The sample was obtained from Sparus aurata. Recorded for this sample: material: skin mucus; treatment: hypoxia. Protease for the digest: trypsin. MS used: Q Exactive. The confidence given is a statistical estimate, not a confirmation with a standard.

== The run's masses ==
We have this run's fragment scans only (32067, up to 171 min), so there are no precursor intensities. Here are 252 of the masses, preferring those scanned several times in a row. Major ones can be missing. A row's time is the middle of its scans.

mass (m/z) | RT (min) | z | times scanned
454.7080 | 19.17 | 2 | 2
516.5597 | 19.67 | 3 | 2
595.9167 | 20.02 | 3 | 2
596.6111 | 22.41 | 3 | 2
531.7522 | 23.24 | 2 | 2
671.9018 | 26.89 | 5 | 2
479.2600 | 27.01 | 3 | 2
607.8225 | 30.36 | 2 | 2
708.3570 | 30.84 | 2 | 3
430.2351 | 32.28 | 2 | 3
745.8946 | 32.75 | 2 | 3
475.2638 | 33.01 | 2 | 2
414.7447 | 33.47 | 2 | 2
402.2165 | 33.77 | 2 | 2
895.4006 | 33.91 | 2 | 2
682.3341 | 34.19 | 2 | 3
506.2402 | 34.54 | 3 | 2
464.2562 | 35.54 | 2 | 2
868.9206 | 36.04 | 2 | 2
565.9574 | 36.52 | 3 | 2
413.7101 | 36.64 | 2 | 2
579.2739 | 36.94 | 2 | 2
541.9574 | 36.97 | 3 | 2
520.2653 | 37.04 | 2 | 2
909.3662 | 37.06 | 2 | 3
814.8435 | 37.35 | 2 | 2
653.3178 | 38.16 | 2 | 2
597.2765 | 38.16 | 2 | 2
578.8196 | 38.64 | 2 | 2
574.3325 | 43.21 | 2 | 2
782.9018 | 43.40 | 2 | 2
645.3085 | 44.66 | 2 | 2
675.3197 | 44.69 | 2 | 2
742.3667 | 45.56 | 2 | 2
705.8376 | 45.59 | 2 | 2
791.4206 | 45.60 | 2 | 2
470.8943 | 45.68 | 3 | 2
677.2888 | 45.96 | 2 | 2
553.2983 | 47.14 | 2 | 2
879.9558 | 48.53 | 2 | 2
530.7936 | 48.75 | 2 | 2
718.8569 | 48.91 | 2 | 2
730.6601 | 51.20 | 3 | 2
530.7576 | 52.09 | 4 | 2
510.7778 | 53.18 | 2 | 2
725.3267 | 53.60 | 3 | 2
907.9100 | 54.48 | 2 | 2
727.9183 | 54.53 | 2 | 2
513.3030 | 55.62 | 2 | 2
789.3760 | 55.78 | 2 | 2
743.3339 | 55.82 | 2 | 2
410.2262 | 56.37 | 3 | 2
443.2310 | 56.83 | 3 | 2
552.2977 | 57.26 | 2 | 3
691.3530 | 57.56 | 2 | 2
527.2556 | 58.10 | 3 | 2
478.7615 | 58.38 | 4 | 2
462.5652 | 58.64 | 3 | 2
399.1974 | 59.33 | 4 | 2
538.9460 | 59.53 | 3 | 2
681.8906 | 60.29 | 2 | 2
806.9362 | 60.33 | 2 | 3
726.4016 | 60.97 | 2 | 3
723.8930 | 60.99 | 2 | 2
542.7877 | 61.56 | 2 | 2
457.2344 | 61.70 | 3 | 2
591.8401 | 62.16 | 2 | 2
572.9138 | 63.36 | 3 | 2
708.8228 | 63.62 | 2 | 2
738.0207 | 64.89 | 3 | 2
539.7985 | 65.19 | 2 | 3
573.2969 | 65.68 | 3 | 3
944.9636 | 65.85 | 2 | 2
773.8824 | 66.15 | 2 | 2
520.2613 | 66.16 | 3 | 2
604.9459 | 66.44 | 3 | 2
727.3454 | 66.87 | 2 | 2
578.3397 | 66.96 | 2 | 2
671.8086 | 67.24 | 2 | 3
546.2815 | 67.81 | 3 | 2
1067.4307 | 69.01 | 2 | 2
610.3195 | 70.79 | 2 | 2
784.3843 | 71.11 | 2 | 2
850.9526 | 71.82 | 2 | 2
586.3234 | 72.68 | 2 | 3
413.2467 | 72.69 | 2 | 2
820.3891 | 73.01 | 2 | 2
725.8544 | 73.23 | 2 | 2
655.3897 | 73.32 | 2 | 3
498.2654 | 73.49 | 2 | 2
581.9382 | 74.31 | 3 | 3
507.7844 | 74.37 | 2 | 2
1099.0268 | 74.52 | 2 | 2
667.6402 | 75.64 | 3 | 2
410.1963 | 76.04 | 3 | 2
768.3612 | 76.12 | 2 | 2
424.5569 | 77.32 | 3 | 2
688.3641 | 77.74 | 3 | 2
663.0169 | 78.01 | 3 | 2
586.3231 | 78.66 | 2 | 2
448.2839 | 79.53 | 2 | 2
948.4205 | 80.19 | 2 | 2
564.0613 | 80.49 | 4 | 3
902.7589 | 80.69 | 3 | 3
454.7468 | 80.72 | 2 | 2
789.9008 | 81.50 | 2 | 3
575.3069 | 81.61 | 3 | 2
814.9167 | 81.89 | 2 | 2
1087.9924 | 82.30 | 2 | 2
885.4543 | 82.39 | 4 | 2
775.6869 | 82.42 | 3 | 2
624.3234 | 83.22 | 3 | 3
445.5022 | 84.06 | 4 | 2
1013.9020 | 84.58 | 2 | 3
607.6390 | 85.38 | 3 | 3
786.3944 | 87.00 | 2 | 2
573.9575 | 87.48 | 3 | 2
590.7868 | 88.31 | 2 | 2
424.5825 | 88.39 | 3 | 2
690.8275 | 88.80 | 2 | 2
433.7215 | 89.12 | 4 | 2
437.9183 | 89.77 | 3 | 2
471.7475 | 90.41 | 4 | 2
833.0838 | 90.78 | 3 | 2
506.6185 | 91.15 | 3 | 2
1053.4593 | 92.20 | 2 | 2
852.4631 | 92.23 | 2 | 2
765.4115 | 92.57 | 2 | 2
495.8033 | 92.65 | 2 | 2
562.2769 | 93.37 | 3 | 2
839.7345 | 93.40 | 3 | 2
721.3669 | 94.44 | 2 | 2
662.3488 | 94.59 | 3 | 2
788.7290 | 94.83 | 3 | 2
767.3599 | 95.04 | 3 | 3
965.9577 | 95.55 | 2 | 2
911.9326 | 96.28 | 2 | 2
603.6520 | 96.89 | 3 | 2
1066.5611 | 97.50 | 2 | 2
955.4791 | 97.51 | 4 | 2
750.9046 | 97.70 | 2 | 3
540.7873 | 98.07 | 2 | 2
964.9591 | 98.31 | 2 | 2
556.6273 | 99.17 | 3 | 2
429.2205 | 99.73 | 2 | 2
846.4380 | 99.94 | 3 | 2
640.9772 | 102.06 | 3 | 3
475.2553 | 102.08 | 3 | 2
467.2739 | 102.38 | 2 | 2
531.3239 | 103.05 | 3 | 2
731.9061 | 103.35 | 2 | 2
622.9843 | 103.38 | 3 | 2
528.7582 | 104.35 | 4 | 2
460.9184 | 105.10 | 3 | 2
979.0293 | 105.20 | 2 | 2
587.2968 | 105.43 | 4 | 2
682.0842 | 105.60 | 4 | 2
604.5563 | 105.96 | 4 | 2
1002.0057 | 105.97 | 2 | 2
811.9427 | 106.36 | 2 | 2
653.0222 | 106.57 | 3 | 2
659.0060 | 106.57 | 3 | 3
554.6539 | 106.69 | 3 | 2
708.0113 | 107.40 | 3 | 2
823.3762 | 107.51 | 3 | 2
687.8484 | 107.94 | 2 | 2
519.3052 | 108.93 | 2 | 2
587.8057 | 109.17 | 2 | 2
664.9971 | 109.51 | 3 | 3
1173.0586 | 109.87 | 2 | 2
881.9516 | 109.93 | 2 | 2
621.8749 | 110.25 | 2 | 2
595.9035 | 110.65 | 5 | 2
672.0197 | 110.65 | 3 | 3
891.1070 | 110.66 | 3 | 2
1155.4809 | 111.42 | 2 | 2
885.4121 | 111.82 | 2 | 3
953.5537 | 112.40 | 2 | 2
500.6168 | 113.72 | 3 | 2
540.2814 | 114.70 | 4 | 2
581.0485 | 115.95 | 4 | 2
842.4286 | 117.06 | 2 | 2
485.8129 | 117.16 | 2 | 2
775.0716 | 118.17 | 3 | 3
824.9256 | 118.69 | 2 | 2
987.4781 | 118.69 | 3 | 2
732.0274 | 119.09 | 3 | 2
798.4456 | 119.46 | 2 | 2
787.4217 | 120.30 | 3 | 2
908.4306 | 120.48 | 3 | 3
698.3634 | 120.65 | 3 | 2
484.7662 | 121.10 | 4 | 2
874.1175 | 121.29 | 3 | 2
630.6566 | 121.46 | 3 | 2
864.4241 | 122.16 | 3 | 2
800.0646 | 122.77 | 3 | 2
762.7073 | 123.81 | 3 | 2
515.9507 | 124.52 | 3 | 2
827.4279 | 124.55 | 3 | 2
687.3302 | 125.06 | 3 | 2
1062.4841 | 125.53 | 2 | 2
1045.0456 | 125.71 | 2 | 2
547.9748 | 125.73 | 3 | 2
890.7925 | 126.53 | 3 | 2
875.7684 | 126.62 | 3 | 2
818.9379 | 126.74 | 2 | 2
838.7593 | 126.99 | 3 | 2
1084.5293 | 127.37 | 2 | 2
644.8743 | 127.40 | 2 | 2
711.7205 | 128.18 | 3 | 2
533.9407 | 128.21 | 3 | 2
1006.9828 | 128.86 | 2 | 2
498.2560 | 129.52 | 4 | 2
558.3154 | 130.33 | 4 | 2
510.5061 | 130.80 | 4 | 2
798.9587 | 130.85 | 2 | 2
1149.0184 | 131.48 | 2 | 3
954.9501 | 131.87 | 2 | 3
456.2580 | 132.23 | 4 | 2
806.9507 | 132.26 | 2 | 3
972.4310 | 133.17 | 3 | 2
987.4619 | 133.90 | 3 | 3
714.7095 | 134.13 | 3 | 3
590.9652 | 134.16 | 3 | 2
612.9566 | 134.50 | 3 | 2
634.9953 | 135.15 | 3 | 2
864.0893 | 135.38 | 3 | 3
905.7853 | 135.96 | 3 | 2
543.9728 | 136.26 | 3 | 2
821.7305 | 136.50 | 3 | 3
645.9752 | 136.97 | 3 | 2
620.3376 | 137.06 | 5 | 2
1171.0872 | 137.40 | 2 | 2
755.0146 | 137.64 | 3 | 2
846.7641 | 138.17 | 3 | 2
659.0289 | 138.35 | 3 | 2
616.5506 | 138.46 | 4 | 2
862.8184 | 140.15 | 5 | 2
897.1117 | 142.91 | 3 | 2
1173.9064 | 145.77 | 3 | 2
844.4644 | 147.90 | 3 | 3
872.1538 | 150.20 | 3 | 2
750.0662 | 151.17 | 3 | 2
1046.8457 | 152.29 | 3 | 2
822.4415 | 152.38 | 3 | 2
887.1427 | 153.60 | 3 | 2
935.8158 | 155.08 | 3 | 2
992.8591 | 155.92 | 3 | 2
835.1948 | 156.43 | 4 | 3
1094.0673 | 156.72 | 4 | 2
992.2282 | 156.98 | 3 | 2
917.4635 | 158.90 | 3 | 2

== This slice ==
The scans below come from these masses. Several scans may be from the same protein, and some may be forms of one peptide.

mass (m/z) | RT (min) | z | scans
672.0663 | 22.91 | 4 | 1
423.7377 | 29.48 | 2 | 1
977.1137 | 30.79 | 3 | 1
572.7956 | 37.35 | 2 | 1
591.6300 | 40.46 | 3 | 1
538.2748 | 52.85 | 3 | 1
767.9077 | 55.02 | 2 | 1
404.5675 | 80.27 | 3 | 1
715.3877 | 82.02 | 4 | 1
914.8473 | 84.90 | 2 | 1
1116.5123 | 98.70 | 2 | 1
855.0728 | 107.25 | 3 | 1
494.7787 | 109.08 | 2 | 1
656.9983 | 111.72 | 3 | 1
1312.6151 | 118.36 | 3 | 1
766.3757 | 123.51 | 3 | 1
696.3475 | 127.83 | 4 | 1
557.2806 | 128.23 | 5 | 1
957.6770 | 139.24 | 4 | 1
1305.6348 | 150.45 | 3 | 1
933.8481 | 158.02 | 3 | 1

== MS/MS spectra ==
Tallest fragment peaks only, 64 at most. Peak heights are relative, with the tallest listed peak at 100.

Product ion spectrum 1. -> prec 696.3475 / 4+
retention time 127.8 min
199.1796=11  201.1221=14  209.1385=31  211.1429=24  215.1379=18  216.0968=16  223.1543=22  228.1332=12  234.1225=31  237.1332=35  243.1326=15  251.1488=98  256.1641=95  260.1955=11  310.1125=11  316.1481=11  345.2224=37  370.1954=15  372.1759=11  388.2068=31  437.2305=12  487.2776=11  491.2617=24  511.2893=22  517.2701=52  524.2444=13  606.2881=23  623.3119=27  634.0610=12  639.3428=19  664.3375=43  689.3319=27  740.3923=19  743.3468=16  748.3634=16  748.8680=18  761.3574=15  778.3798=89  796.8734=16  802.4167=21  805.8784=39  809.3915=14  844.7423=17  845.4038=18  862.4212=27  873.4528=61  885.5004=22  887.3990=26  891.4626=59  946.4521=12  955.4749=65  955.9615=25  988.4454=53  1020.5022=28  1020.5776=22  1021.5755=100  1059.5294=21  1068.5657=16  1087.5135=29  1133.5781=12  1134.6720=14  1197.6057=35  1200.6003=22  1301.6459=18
What each peak is: 201.1221 = internal VT, 209.1385 = internal HV-CO, 215.1379 = internal TL, 223.1543 = a2, 237.1332 = internal HV, 251.1488 = b2, 260.1955 = y2, 310.1125 = internal DGH, 316.1481 = internal SDL, 370.1954 = b3-H2O, 372.1759 = y6++, 388.2068 = b3, 437.2305 = b8++, 487.2776 = b4, 491.2617 = y4, 606.2881 = y5, 689.3319 = b6, 743.3468 = y6, 748.3634 = y14++, 748.8680 = y14++ M+1, 796.8734 = y15-H2O++, 802.4167 = b7, 805.8784 = y15++, 844.7423 = y23+++, 862.4212 = y16++, 873.4528 = b8, 887.3990 = y8, 946.4521 = y17-H2O++, 988.4454 = y9, 1059.5294 = b9, 1087.5135 = y10, 1200.6003 = y11, 1301.6459 = y12
Hits:
1. LHHVSDLAWIDGHTLVTGSHDAC(cam)IK | 0.99
Source protein: WD repeat domain 1 (WDR1, A0A671UFW9)

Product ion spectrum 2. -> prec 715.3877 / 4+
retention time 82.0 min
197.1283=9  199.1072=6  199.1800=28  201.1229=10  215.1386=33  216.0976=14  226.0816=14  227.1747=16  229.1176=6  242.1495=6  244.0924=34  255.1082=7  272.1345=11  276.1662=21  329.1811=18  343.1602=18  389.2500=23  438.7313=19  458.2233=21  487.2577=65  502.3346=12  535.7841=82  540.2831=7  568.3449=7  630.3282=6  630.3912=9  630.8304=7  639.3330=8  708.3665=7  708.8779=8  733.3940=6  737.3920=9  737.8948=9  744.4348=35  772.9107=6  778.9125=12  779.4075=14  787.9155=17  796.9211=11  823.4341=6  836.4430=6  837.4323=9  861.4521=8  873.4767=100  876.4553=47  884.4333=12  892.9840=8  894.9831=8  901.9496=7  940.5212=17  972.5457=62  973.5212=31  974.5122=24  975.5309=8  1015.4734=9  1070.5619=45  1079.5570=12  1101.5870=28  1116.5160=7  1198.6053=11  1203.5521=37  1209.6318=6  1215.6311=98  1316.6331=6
What each peak is: 255.1082 = b2-NH3, 272.1345 = b2, 438.7313 = y7++, 487.2577 = y8++, 535.7841 = y9++, 540.2831 = b9++, 630.3282 = b11-H2O++, 630.8304 = b11-H2O++ M+1, 639.3330 = b11++, 708.3665 = y5, 737.3920 = b13-H2O++, 737.8948 = b13-H2O++ M+1, 779.4075 = y6, 787.9155 = b14-H2O++, 796.9211 = b14++, 823.4341 = b7, 836.4430 = b15-H2O++, 876.4553 = y7, 894.9831 = b16++, 1070.5619 = y9, 1079.5570 = b9
Hits:
1. DRPKPTQQQPTLTTPVPPPAEYQLR | 0.90
Source protein: BRISC and BRCA1-A complex member 1 (BABAM1, A0A671XVE1)

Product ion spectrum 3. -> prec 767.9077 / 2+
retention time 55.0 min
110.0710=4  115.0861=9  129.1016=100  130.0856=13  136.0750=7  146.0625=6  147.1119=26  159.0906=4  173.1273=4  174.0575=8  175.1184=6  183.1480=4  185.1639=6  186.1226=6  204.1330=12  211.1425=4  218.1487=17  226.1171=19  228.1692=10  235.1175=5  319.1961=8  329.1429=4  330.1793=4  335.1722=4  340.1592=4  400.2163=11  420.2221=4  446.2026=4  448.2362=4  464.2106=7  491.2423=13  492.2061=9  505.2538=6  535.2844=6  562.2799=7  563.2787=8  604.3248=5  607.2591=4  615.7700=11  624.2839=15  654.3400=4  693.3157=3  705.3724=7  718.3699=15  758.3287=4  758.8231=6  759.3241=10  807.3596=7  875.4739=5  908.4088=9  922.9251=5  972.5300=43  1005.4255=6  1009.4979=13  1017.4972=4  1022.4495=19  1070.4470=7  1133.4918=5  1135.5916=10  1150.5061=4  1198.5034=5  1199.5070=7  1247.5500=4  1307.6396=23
What each peak is: 129.1016 = y1-H2O, 130.0856 = y1-NH3, 136.0750 = imm(Y), 147.1119 = y1, 211.1425 = b2-NH3, 218.1487 = y2, 228.1692 = b2, 319.1961 = y3, 400.2163 = b4, 464.2106 = internal KGDY, 491.2423 = y5, 535.2844 = a5, 563.2787 = b5, 604.3248 = y6, 705.3724 = y7, 718.3699 = y14++, 875.4739 = y9, 972.5300 = y10, 1135.5916 = y11, 1307.6396 = y13
Hits:
1. VKGDYPGLTIGDTAK | 0.99
Source protein: High mobility group box 1b (hmgb1b, A0A671Y0Q5)

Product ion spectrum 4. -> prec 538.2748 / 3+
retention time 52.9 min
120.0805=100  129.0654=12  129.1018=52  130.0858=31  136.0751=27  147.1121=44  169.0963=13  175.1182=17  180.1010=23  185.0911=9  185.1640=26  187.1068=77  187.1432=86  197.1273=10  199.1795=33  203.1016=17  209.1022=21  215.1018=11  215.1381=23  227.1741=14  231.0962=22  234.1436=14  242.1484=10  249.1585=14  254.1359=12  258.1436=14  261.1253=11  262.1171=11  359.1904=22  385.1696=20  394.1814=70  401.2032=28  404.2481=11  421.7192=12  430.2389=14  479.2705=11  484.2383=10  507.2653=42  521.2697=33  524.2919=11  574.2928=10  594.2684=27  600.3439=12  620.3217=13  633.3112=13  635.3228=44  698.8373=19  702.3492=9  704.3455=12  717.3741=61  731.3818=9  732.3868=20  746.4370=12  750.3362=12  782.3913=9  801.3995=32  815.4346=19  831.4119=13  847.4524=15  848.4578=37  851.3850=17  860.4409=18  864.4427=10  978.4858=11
What each peak is: 120.0805 = imm(F), 129.1018 = y1-H2O, 130.0858 = y1-NH3, 147.1121 = y1, 209.1022 = b2, 234.1436 = y2, 254.1359 = b5++, 258.1436 = y5-H2O++, 359.1904 = y7++, 385.1696 = internal PSEA, 394.1814 = b4, 404.2481 = y4, 479.2705 = a5, 484.2383 = internal PSEAV, 507.2653 = b5, 620.3217 = y6, 635.3228 = b6, 717.3741 = y7, 782.3913 = b7, 831.4119 = y8, 978.4858 = y9
Hits:
1. HAGQLQFNPSEAVSK | 0.99
Source protein: BRISC and BRCA1-A complex member 1 (BABAM1, A0A671XVE1)

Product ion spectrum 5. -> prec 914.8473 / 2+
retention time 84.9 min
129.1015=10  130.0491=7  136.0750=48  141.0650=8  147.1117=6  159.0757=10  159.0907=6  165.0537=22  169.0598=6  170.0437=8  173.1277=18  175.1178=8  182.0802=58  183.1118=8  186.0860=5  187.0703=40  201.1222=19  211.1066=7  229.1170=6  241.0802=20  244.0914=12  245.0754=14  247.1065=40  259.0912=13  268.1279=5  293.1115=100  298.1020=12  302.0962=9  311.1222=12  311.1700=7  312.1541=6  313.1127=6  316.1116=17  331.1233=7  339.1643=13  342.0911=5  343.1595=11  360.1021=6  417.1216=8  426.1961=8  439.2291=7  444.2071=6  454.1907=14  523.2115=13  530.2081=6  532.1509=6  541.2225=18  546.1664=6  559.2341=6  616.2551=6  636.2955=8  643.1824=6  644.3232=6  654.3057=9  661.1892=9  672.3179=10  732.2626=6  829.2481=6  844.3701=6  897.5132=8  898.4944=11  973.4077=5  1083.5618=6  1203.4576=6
What each peak is: 136.0750 = imm(Y), 159.0757 = internal AD-CO, 182.0802 = y1, 187.0703 = internal AD, 201.1222 = a2, 211.1066 = b2-H2O, 229.1170 = b2, 241.0802 = internal EE-H2O, 244.0914 = internal GAD, 245.0754 = internal DE, 259.0912 = internal EE, 268.1279 = b3-H2O, 293.1115 = y2-H2O, 298.1020 = internal EGE-H2O, 302.0962 = internal GDE, 311.1222 = y2, 316.1116 = internal EGE, 331.1233 = internal GADS, 339.1643 = b4-H2O, 342.0911 = internal DED-H2O, 343.1595 = internal VGAD, 360.1021 = internal DED, 417.1216 = internal GDED, 454.1907 = b5-H2O, 541.2225 = b6-H2O, 559.2341 = b6, 644.3232 = a7, 654.3057 = b7-H2O, 672.3179 = b7, 844.3701 = b9, 973.4077 = b10, 1203.4576 = b12
Hits:
1. EVGADSLGDEDDEGEEY | 0.99
Source protein: Tubulin alpha chain (LOC115585223, A0A671V2Y1)

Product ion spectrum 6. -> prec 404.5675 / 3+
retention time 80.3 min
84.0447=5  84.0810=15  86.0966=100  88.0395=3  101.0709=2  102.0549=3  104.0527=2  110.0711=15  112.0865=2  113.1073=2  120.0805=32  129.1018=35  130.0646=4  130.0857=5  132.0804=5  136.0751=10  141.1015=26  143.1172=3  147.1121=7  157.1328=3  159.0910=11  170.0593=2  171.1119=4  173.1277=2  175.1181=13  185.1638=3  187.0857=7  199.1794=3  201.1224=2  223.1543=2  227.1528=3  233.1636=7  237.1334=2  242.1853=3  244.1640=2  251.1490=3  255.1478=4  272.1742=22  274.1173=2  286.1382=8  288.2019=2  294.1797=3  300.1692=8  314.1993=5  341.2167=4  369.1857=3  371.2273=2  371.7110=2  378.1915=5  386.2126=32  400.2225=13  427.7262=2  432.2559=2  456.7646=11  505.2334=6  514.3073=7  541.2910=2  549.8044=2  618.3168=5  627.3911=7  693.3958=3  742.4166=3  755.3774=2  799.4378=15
What each peak is: 84.0810 = imm(K-NH3), 86.0966 = imm(L/I), 88.0395 = imm(D), 112.0865 = imm(R-NH3), 143.1172 = internal IG-CO, 159.0910 = imm(W), 171.1119 = internal IG, 175.1181 = y1, 242.1853 = internal LK, 272.1742 = a2, 286.1382 = internal IGD, 300.1692 = b2, 314.1993 = y5++, 369.1857 = y3-NH3, 371.7110 = y6++, 386.2126 = y3, 400.2225 = y7++, 456.7646 = y8++, 514.3073 = y4, 541.2910 = y9-NH3++, 549.8044 = y9++, 627.3911 = y5, 742.4166 = y6, 799.4378 = y7
Hits:
1. LWIGDLKPNR | 0.99
Source protein: Beta-2-glycoprotein 1 (APOH, A0A671UAX0)

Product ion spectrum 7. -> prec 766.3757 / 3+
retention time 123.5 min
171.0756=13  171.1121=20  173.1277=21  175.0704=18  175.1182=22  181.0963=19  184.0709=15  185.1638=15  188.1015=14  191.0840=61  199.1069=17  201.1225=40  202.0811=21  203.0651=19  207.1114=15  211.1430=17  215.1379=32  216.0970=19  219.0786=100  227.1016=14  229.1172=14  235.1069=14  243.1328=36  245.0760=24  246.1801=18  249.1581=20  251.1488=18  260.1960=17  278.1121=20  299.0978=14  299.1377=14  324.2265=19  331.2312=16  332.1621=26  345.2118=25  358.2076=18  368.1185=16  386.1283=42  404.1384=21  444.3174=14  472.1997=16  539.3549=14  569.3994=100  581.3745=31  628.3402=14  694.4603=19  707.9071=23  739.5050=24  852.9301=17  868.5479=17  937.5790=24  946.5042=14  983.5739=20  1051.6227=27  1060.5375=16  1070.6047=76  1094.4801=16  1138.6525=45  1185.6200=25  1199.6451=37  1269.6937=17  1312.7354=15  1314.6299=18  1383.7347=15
What each peak is: 175.0704 = a2, 203.0651 = b2, 260.1960 = y2, 299.0978 = b3-H2O, 331.2312 = y3, 386.1283 = b4-H2O, 404.1384 = b4, 444.3174 = y4, 581.3745 = y5, 694.4603 = y6, 937.5790 = y9, 1051.6227 = y10, 1138.6525 = y11, 1269.6937 = y12, 1383.7347 = y13
Hits:
1. DSNSLAYYNMSNGSVIHLALK | 0.99
Source protein: Splicing factor 3A subunit 1 (SF3A1, A0A671UT06)

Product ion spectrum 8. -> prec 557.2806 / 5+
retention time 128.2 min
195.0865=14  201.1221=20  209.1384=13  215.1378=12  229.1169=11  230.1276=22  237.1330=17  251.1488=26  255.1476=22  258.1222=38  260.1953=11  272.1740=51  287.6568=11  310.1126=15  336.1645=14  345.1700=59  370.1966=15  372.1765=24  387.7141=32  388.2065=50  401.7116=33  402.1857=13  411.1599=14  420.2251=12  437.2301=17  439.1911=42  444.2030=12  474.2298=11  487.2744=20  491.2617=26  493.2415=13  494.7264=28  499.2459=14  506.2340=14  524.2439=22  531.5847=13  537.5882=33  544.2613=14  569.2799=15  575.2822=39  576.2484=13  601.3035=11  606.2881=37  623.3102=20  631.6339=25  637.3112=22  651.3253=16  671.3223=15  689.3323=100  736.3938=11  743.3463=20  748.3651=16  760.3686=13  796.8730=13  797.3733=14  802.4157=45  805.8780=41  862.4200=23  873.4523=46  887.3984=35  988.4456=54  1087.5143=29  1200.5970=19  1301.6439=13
The same neutral mass as scan 1, in a different charge state and at about the same time. The peaks in common include that scan's y8, y9, y10, y11, y12, y14++, y15++ and y16++.
What each peak is: 195.0865 = internal GH, 201.1221 = internal VT, 209.1384 = internal HV-CO, 215.1378 = internal TL, 229.1169 = internal DL, 230.1276 = internal AW-CO, 237.1330 = internal HV, 251.1488 = b2, 258.1222 = internal AW, 260.1953 = y2, 287.6568 = b5++, 310.1126 = internal DGH, 336.1645 = b6-H2O++, 345.1700 = b6++, 370.1966 = b3-H2O, 372.1765 = y6++, 388.2065 = b3, 401.7116 = b7++, 411.1599 = internal DGHT, 420.2251 = y3, 437.2301 = b8++, 439.1911 = internal HVSD, 444.2030 = y8++, 487.2744 = b4, 491.2617 = y4, 494.7264 = y9++, 499.2459 = y14+++, 537.5882 = y15+++, 544.2613 = y10++, 575.2822 = y16+++, 606.2881 = y5, 637.3112 = y17+++, 651.3253 = y12++, 671.3223 = b6-H2O, 689.3323 = b6, 743.3463 = y6, 748.3651 = y14++, 796.8730 = y15-H2O++, 797.3733 = y15-H2O++ M+1, 802.4157 = b7, 805.8780 = y15++, 862.4200 = y16++, 873.4523 = b8, 887.3984 = y8, 988.4456 = y9, 1087.5143 = y10, 1200.5970 = y11, 1301.6439 = y12
Hits:
1. LHHVSDLAWIDGHTLVTGSHDAC(cam)IK | 0.99
Source protein: WD repeat domain 1 (WDR1, A0A671UFW9)

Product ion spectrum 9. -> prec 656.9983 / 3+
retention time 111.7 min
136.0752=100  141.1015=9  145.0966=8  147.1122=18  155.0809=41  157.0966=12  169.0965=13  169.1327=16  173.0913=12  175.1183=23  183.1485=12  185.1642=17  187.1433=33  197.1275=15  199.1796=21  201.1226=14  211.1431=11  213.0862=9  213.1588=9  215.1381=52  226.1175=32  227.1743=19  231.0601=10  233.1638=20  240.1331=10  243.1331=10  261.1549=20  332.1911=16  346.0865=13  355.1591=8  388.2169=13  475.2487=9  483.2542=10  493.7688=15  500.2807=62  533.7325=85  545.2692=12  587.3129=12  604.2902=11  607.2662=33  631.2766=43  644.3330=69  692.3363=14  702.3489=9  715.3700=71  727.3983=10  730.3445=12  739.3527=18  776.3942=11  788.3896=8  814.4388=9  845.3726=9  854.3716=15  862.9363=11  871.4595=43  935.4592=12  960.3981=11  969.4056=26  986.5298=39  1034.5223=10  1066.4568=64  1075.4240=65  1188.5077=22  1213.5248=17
What each peak is: 136.0752 = imm(Y), 145.0966 = a2, 147.1122 = y1, 155.0809 = b2-H2O, 173.0913 = b2, 226.1175 = b3-H2O, 240.1331 = internal PAA, 261.1549 = y2, 332.1911 = y3, 483.2542 = y5-NH3, 500.2807 = y5, 545.2692 = internal PVSFN, 587.3129 = y6, 644.3330 = y7, 692.3363 = internal PVSFNF, 715.3700 = y8, 788.3896 = b8, 814.4388 = y9, 871.4595 = y10, 935.4592 = b9, 1034.5223 = y11
Hits:
1. ATAPVSFNFYGVAGSPAANK | 0.99
Source protein: BRO1 domain-containing protein BROX (BROX, A0A671XG44)

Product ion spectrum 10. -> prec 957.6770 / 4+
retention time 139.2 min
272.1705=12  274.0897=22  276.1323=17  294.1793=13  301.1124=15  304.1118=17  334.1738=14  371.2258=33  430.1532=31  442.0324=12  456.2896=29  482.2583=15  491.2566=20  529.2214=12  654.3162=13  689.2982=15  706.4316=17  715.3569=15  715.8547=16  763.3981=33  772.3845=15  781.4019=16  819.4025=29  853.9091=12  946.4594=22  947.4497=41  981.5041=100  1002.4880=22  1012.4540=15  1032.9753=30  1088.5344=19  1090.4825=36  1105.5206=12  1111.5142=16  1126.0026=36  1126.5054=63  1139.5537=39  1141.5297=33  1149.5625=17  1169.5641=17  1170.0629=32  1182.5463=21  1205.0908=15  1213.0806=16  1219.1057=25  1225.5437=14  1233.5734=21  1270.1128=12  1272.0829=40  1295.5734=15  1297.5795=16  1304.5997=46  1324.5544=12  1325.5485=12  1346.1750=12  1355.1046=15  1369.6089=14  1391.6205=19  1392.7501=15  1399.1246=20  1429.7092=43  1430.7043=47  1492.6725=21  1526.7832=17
What each peak is: 272.1705 = y2, 301.1124 = b3, 304.1118 = internal TSD, 430.1532 = b4, 529.2214 = b5, 772.3845 = y12++, 853.9091 = y13++, 1002.4880 = y8, 1032.9753 = y16++, 1090.4825 = y17++, 1126.0026 = y18++, 1126.5054 = y18++ M+1, 1139.5537 = y9, 1182.5463 = y19++, 1295.5734 = y21-H2O++, 1304.5997 = y21++, 1355.1046 = y22++
Hits:
1. DGQEVTSDVTSTDELADGDWYYQIHSHLEYTPR | 0.90
Source protein: HLA class II histocompatibility antigen, DRB1-4 beta chain-like (LOC115577687, A0A671TU64)

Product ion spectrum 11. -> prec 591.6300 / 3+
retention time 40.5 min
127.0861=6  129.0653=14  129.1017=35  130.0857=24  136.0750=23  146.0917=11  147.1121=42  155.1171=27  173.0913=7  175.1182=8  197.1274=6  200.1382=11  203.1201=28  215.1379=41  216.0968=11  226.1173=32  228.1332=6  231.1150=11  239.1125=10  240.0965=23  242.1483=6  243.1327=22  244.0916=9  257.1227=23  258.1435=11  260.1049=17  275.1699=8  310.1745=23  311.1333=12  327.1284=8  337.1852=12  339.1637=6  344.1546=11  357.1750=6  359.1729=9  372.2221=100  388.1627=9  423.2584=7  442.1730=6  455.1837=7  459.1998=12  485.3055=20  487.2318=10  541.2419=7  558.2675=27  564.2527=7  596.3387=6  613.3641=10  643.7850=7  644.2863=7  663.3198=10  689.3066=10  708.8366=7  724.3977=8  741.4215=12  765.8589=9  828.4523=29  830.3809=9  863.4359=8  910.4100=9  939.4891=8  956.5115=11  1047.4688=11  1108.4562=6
What each peak is: 129.1017 = y1-H2O, 130.0857 = y1-NH3, 147.1121 = y1, 203.1201 = a2, 216.0968 = internal QS, 226.1173 = internal PQ, 231.1150 = b2, 242.1483 = internal QL, 257.1227 = internal QQ, 258.1435 = y2-NH3, 260.1049 = internal MQ, 275.1699 = y2, 344.1546 = internal QQS, 359.1729 = b3, 372.2221 = y3, 388.1627 = internal MQQ, 459.1998 = internal MQQA, 485.3055 = y4, 487.2318 = b4, 541.2419 = b5-NH3, 558.2675 = b5, 596.3387 = y5-NH3, 613.3641 = y5, 689.3066 = b6, 724.3977 = y6-NH3, 741.4215 = y6, 828.4523 = y7, 939.4891 = y8-NH3, 956.5115 = y8
Hits:
1. VMQQAMQQSQQLPQK | 0.99
Source protein: Splicing factor 3A subunit 1 (SF3A1, A0A671UT06)

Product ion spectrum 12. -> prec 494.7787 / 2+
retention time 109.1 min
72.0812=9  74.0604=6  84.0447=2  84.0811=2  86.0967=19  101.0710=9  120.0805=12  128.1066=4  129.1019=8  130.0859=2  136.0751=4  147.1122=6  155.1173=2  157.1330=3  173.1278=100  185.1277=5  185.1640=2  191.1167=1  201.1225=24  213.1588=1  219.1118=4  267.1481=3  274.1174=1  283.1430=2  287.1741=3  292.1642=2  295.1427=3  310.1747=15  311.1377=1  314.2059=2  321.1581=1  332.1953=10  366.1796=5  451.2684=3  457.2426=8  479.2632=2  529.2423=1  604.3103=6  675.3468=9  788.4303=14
What each peak is: 72.0812 = imm(V), 84.0447 = imm(E-H2O), 84.0811 = imm(K-NH3), 86.0967 = imm(L/I), 129.1019 = y1-H2O, 130.0859 = y1-NH3, 136.0751 = imm(Y), 147.1122 = y1, 173.1278 = a2, 185.1640 = internal IV-CO, 201.1225 = b2, 213.1588 = internal IV, 788.4303 = y6
Hits:
1. ISHYIVEK | 0.65
Source protein: Fibronectin type-III domain-containing protein (A0A671TUY2), if the peptide is right

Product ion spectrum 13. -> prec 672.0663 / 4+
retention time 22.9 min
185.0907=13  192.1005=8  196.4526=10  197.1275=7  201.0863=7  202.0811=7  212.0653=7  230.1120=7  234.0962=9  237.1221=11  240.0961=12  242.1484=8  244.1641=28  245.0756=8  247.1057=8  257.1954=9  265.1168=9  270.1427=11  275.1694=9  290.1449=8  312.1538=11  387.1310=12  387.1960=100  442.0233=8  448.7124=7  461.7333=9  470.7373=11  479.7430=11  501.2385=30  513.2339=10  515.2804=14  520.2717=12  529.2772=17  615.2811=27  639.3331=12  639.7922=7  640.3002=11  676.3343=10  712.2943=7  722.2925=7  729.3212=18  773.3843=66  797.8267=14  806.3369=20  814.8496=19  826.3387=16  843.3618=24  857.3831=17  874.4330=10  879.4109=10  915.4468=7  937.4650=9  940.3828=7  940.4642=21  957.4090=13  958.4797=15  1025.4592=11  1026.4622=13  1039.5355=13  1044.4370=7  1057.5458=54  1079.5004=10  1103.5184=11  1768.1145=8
What each peak is: 197.1275 = internal PV, 202.0811 = internal SN, 230.1120 = internal ATG, 245.0756 = internal DE, 257.1954 = b2, 270.1427 = internal PAT, 290.1449 = y2, 312.1538 = internal PVD, 387.1960 = y3, 470.7373 = b9-H2O++, 479.7430 = b9++, 501.2385 = y4, 520.2717 = b10-H2O++, 529.2772 = b10++, 615.2811 = y5, 712.2943 = y6-NH3, 722.2925 = y14-NH3++, 729.3212 = y6, 806.3369 = y16-NH3++, 814.8496 = y16++, 826.3387 = y7-NH3, 843.3618 = y7, 940.3828 = y8-NH3, 940.4642 = b9-H2O, 957.4090 = y8, 958.4797 = b9, 1039.5355 = b10-H2O, 1044.4370 = y9, 1057.5458 = b10
Hits:
1. KKPVDESSSVPATGGSNSNNNNNPDR | 0.90
Source protein: Zinc finger protein 346 (ZNF346, A0A671XG34)

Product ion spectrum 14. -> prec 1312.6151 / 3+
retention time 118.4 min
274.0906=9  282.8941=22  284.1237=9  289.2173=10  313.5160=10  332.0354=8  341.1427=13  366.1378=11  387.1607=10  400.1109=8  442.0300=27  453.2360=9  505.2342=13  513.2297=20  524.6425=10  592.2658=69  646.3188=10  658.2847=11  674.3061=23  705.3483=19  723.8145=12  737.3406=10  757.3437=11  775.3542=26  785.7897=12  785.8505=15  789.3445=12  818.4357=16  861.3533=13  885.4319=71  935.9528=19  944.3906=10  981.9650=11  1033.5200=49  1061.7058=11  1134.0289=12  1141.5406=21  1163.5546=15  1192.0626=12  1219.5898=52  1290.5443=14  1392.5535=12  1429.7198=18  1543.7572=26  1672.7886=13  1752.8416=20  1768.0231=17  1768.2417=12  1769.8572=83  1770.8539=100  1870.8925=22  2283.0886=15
What each peak is: nothing assigned
Hits: unassigned

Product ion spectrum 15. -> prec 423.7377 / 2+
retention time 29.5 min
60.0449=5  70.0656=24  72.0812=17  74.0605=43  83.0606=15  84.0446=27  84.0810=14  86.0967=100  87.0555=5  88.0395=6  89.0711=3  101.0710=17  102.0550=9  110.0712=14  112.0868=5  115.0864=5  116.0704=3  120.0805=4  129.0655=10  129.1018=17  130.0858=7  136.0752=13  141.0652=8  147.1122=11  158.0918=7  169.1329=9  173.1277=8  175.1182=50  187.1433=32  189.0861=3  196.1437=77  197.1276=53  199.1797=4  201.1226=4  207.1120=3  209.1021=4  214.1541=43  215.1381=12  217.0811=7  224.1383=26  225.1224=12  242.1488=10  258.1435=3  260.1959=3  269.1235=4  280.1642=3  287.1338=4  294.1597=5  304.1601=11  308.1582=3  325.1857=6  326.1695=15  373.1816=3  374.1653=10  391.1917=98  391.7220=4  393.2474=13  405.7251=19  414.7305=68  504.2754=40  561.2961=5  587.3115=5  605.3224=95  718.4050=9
What each peak is: 60.0449 = imm(S), 74.0605 = imm(T), 84.0446 = imm(E-H2O), 86.0967 = imm(L/I), 101.0710 = a1, 102.0550 = imm(E), 112.0868 = imm(R-NH3), 158.0918 = y1-NH3, 173.1277 = internal LS-CO, 175.1182 = y1, 187.1433 = internal LT-CO, 189.0861 = internal SE-CO, 197.1276 = internal LT-H2O, 201.1226 = internal LS, 214.1541 = a2, 215.1381 = internal LT, 217.0811 = internal SE, 224.1383 = b2-H2O, 225.1224 = b2-NH3, 242.1488 = b2, 287.1338 = y2-NH3, 294.1597 = y5-H2O++, 304.1601 = y2, 325.1857 = b3-H2O, 326.1695 = b3-NH3, 373.1816 = y3-H2O, 374.1653 = y3-NH3, 391.1917 = y3, 414.7305 = parent-H2O++, 504.2754 = y4, 587.3115 = y5-H2O, 605.3224 = y5, 718.4050 = y6
Hits:
1. QLTLSER | 0.50
2. LQTLSER | 0.25
Two adjacent residues could be the other way round.

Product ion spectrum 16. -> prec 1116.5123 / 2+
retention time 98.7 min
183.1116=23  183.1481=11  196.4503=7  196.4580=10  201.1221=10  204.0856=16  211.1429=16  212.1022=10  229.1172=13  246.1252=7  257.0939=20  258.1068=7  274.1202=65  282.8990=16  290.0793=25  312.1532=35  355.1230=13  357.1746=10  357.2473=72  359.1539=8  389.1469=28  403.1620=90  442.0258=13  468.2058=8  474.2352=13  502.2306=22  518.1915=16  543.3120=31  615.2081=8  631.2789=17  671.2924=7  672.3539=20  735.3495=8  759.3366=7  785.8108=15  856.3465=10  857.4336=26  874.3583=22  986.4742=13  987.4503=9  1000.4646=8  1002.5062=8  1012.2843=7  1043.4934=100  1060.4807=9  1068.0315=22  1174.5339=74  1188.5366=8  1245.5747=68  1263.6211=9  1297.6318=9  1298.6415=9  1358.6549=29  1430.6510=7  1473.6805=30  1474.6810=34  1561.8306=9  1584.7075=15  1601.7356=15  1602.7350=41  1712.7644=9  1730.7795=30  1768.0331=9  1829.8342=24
What each peak is: 183.1481 = internal PL-CO, 201.1221 = internal EV-CO, 211.1429 = internal PL, 229.1172 = internal EV, 246.1252 = a2, 258.1068 = internal EQ, 274.1202 = b2, 290.0793 = internal C(cam)E, 357.1746 = internal VEQ, 357.2473 = y3, 389.1469 = internal C(cam)EV, 403.1620 = b3, 474.2352 = a4, 502.2306 = b4, 518.1915 = internal C(cam)EVE, 543.3120 = y5, 631.2789 = b5, 672.3539 = y6, 759.3366 = b6, 856.3465 = b7-H2O, 857.4336 = y8, 874.3583 = b7, 986.4742 = y9, 987.4503 = b8, 1043.4934 = y10, 1174.5339 = y11, 1245.5747 = y12, 1358.6549 = y13, 1473.6805 = y14, 1474.6810 = y14 M+1, 1584.7075 = y15-NH3, 1601.7356 = y15, 1712.7644 = y16-H2O, 1730.7795 = y16, 1829.8342 = y17
Hits:
1. LC(cam)EVEQDLAMGENAEGEPLK | 0.99
Source protein: Syntaxin binding protein 2 (STXBP2, A0A671X9Q9)

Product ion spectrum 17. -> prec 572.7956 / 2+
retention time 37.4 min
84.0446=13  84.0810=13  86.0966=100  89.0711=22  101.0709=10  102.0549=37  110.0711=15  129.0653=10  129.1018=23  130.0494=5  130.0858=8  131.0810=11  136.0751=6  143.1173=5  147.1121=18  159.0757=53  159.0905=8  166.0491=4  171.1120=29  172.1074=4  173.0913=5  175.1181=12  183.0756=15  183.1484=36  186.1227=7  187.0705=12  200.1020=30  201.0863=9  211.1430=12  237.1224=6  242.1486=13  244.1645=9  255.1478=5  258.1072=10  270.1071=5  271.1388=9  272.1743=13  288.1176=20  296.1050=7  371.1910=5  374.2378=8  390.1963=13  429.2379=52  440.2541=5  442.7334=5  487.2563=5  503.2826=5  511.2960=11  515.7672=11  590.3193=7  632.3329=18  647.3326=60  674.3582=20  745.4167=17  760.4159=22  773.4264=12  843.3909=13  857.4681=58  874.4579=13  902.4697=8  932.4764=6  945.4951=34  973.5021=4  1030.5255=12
What each peak is: 84.0446 = imm(E-H2O), 84.0810 = imm(K-NH3), 86.0966 = imm(L/I), 102.0549 = imm(E), 129.1018 = y1-H2O, 130.0858 = y1-NH3, 131.0810 = a2, 147.1121 = y1, 159.0757 = b2, 183.1484 = internal PI-CO, 187.0705 = internal GE, 211.1430 = internal PI, 270.1071 = b3-H2O, 288.1176 = b3, 390.1963 = y4, 429.2379 = y9++, 503.2826 = y5, 647.3326 = y7, 760.4159 = y8, 857.4681 = y9
Hits:
1. TGEPIGSLGGEK | 0.99
Source protein: WD repeat domain 1 (WDR1, A0A671UFW9)
Apparently also in the isolation window: IGAEVYHNLK, charge 2, m/z 572.31; its peaks: 171.1120 = b2, 242.1486 = b3, 371.1910 = b4, 374.2378 = y3, 511.2960 = y4, 674.3582 = y5, 773.4264 = y6, 902.4697 = y7, 973.5021 = y8, 1030.5255 = y9

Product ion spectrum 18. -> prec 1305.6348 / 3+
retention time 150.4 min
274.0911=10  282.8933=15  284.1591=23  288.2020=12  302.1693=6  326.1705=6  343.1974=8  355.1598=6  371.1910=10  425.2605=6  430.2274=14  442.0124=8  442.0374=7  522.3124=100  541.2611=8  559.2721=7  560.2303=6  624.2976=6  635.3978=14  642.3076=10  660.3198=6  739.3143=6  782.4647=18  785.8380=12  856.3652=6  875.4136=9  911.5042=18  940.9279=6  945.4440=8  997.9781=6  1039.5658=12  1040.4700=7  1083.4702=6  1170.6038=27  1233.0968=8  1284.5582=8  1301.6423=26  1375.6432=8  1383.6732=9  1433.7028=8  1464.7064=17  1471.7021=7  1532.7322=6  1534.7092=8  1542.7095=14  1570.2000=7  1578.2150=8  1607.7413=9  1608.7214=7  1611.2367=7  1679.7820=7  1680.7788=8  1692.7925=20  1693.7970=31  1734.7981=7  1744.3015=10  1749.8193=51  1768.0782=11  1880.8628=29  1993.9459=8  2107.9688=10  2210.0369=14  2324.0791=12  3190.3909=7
What each peak is: nothing assigned
Hits: no reliable match

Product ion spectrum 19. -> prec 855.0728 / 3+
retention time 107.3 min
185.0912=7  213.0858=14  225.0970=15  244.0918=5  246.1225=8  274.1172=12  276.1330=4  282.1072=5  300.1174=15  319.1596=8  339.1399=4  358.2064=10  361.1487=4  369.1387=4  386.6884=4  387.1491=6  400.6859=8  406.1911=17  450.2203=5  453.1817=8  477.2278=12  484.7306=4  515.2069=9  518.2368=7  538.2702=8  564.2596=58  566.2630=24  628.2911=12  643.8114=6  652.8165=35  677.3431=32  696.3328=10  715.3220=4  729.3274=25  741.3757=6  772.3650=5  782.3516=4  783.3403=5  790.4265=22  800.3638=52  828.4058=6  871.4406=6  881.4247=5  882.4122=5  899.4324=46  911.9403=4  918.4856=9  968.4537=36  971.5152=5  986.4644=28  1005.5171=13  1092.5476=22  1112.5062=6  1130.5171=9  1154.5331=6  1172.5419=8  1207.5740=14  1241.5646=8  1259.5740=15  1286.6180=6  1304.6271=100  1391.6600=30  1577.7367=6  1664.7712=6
What each peak is: 185.0912 = internal SP, 213.0858 = internal PD, 225.0970 = b2, 274.1172 = y6-NH3++, 282.1072 = internal SPD-H2O, 300.1174 = internal SPD, 319.1596 = y3, 339.1399 = b3, 361.1487 = internal SWS, 387.1491 = internal SPDS, 400.6859 = b8++, 406.1911 = y4, 450.2203 = b9++, 453.1817 = b5, 477.2278 = y5, 484.7306 = b10-H2O++, 515.2069 = internal PDSSQ, 538.2702 = a6, 564.2596 = y6, 566.2630 = b6, 628.2911 = internal PDSSQL, 643.8114 = y13-H2O++, 652.8165 = y13++, 677.3431 = y7, 696.3328 = y14++, 729.3274 = b7, 772.3650 = a8, 782.3516 = b8-H2O, 783.3403 = b8-NH3, 790.4265 = y8, 800.3638 = b8, 871.4406 = a9, 881.4247 = b9-H2O, 899.4324 = b9, 918.4856 = y9, 968.4537 = b10-H2O, 986.4644 = b10, 1005.5171 = y10, 1092.5476 = y11, 1154.5331 = b11-H2O, 1172.5419 = b11, 1207.5740 = y12, 1241.5646 = b12-H2O, 1259.5740 = b12, 1286.6180 = y13-H2O, 1304.6271 = y13, 1391.6600 = y14, 1577.7367 = y15, 1664.7712 = y16
Hits:
1. SHNGGIYAVSWSPDSSQLISASGDK | 0.99
Source protein: WD repeat domain 1 (WDR1, A0A671UFW9)

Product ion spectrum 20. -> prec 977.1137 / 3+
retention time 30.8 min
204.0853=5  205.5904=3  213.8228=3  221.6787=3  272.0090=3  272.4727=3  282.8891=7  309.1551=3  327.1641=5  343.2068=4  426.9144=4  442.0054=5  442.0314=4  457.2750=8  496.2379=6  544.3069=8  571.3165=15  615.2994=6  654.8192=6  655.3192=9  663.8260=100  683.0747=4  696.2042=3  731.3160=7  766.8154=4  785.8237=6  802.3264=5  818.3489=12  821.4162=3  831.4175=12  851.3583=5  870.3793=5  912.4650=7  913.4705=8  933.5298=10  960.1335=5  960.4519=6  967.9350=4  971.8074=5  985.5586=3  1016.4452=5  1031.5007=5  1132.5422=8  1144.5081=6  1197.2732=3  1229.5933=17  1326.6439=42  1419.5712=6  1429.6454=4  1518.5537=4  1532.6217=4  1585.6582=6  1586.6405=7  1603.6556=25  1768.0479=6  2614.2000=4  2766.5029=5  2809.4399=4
What each peak is: 309.1551 = internal PTQ-H2O, 327.1641 = internal PTQ, 457.2750 = y5, 496.2379 = internal PPTAE, 544.3069 = y6, 615.2994 = y13++, 654.8192 = y14-H2O++, 655.3192 = y14-NH3++, 663.8260 = y14++, 731.3160 = b6, 766.8154 = b14++, 802.3264 = b15++, 818.3489 = b7, 831.4175 = y9, 960.4519 = y10, 1016.4452 = b9, 1031.5007 = y11, 1132.5422 = y12, 1144.5081 = b10, 1229.5933 = y13, 1326.6439 = y14, 1532.6217 = b14, 1585.6582 = b15-H2O, 1586.6405 = b15-NH3, 1603.6556 = b15
Hits:
1. KQDTEESPTQGSEDAPPTAEGTESPAAAK | 0.90
Source protein: Taxilin alpha (TXLNA, A0A671TEY3)

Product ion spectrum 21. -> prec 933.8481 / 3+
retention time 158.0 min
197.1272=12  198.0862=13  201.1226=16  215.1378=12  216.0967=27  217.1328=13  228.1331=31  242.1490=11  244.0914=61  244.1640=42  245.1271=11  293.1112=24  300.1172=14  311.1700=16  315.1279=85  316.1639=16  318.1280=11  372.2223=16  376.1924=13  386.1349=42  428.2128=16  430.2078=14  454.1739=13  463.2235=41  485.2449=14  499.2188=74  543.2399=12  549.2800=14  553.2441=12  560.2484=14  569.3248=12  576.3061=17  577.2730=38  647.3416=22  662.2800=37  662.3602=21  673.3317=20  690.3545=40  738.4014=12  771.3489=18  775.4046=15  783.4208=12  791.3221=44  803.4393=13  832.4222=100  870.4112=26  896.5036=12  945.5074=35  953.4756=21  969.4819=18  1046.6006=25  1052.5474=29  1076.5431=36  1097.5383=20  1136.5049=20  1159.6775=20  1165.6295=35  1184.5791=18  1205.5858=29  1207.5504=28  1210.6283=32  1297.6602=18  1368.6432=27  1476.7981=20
What each peak is: 216.0967 = a2, 244.0914 = b2, 244.1640 = y2, 300.1172 = internal STE-H2O, 315.1279 = b3, 316.1639 = internal PFA, 318.1280 = internal STE, 428.2128 = b4, 430.2078 = internal PFAN, 543.2399 = b5, 577.2730 = internal PFANF, 690.3545 = internal PFANFI, 771.3489 = b7, 870.4112 = b8, 969.4819 = b9, 1046.6006 = y9, 1097.5383 = b10, 1159.6775 = y10, 1210.6283 = b11, 1476.7981 = y13
Hits:
1. NEAIDVEVVQLISTEILPFANFIPK | 0.99
Source protein: Protein MON2 homolog (MON2, A0A671Z071)

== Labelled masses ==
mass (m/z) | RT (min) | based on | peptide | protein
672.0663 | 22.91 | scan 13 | KKPVDESSSVPATGGSNSNNNNNPDR | ZNF346
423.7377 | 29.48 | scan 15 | QLTLSER (uncertain) | -
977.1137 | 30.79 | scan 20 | KQDTEESPTQGSEDAPPTAEGTESPAAAK | TXLNA
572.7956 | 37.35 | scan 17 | TGEPIGSLGGEK | WDR1
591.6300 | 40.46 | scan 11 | VMQQAMQQSQQLPQK | SF3A1
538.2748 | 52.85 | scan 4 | HAGQLQFNPSEAVSK | BABAM1
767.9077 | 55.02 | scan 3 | VKGDYPGLTIGDTAK | hmgb1b
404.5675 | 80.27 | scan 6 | LWIGDLKPNR | APOH
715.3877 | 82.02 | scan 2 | DRPKPTQQQPTLTTPVPPPAEYQLR | BABAM1
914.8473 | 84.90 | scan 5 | EVGADSLGDEDDEGEEY | Tubulin alpha chain (A0A671V2Y1)
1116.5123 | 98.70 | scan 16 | LC(cam)EVEQDLAMGENAEGEPLK | STXBP2
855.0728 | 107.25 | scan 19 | SHNGGIYAVSWSPDSSQLISASGDK | WDR1
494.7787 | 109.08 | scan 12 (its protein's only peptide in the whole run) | ISHYIVEK (uncertain) | Fibronectin type-III domain-containing protein (A0A671TUY2), if the peptide is right (rests on one peptide)
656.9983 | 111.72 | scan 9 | ATAPVSFNFYGVAGSPAANK | BROX
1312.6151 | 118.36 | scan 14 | unknown | -
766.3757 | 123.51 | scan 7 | DSNSLAYYNMSNGSVIHLALK | SF3A1
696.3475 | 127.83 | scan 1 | LHHVSDLAWIDGHTLVTGSHDAC(cam)IK | WDR1
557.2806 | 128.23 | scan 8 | LHHVSDLAWIDGHTLVTGSHDAC(cam)IK | WDR1
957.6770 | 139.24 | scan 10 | DGQEVTSDVTSTDELADGDWYYQIHSHLEYTPR | HLA class II histocompatibility antigen, DRB1-4 beta chain-like (A0A671TU64)
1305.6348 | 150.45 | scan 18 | unknown | -
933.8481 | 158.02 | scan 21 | NEAIDVEVVQLISTEILPFANFIPK | MON2

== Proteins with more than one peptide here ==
- Scans 1, 8, 17 and 19: 3 peptides of WD repeat domain 1 (WDR1, A0A671UFW9). These scans cover residues 219-255 and 572-596 of its 602 residues.
- Scans 2 and 4: 2 peptides of BRISC and BRCA1-A complex member 1 (BABAM1, A0A671XVE1). These scans cover residues 111-135 and 270-284 of its 378 residues.
- Scans 7 and 11: 2 peptides of Splicing factor 3A subunit 1 (SF3A1, A0A671UT06). These scans cover residues 107-121 and 756-776 of its 783 residues.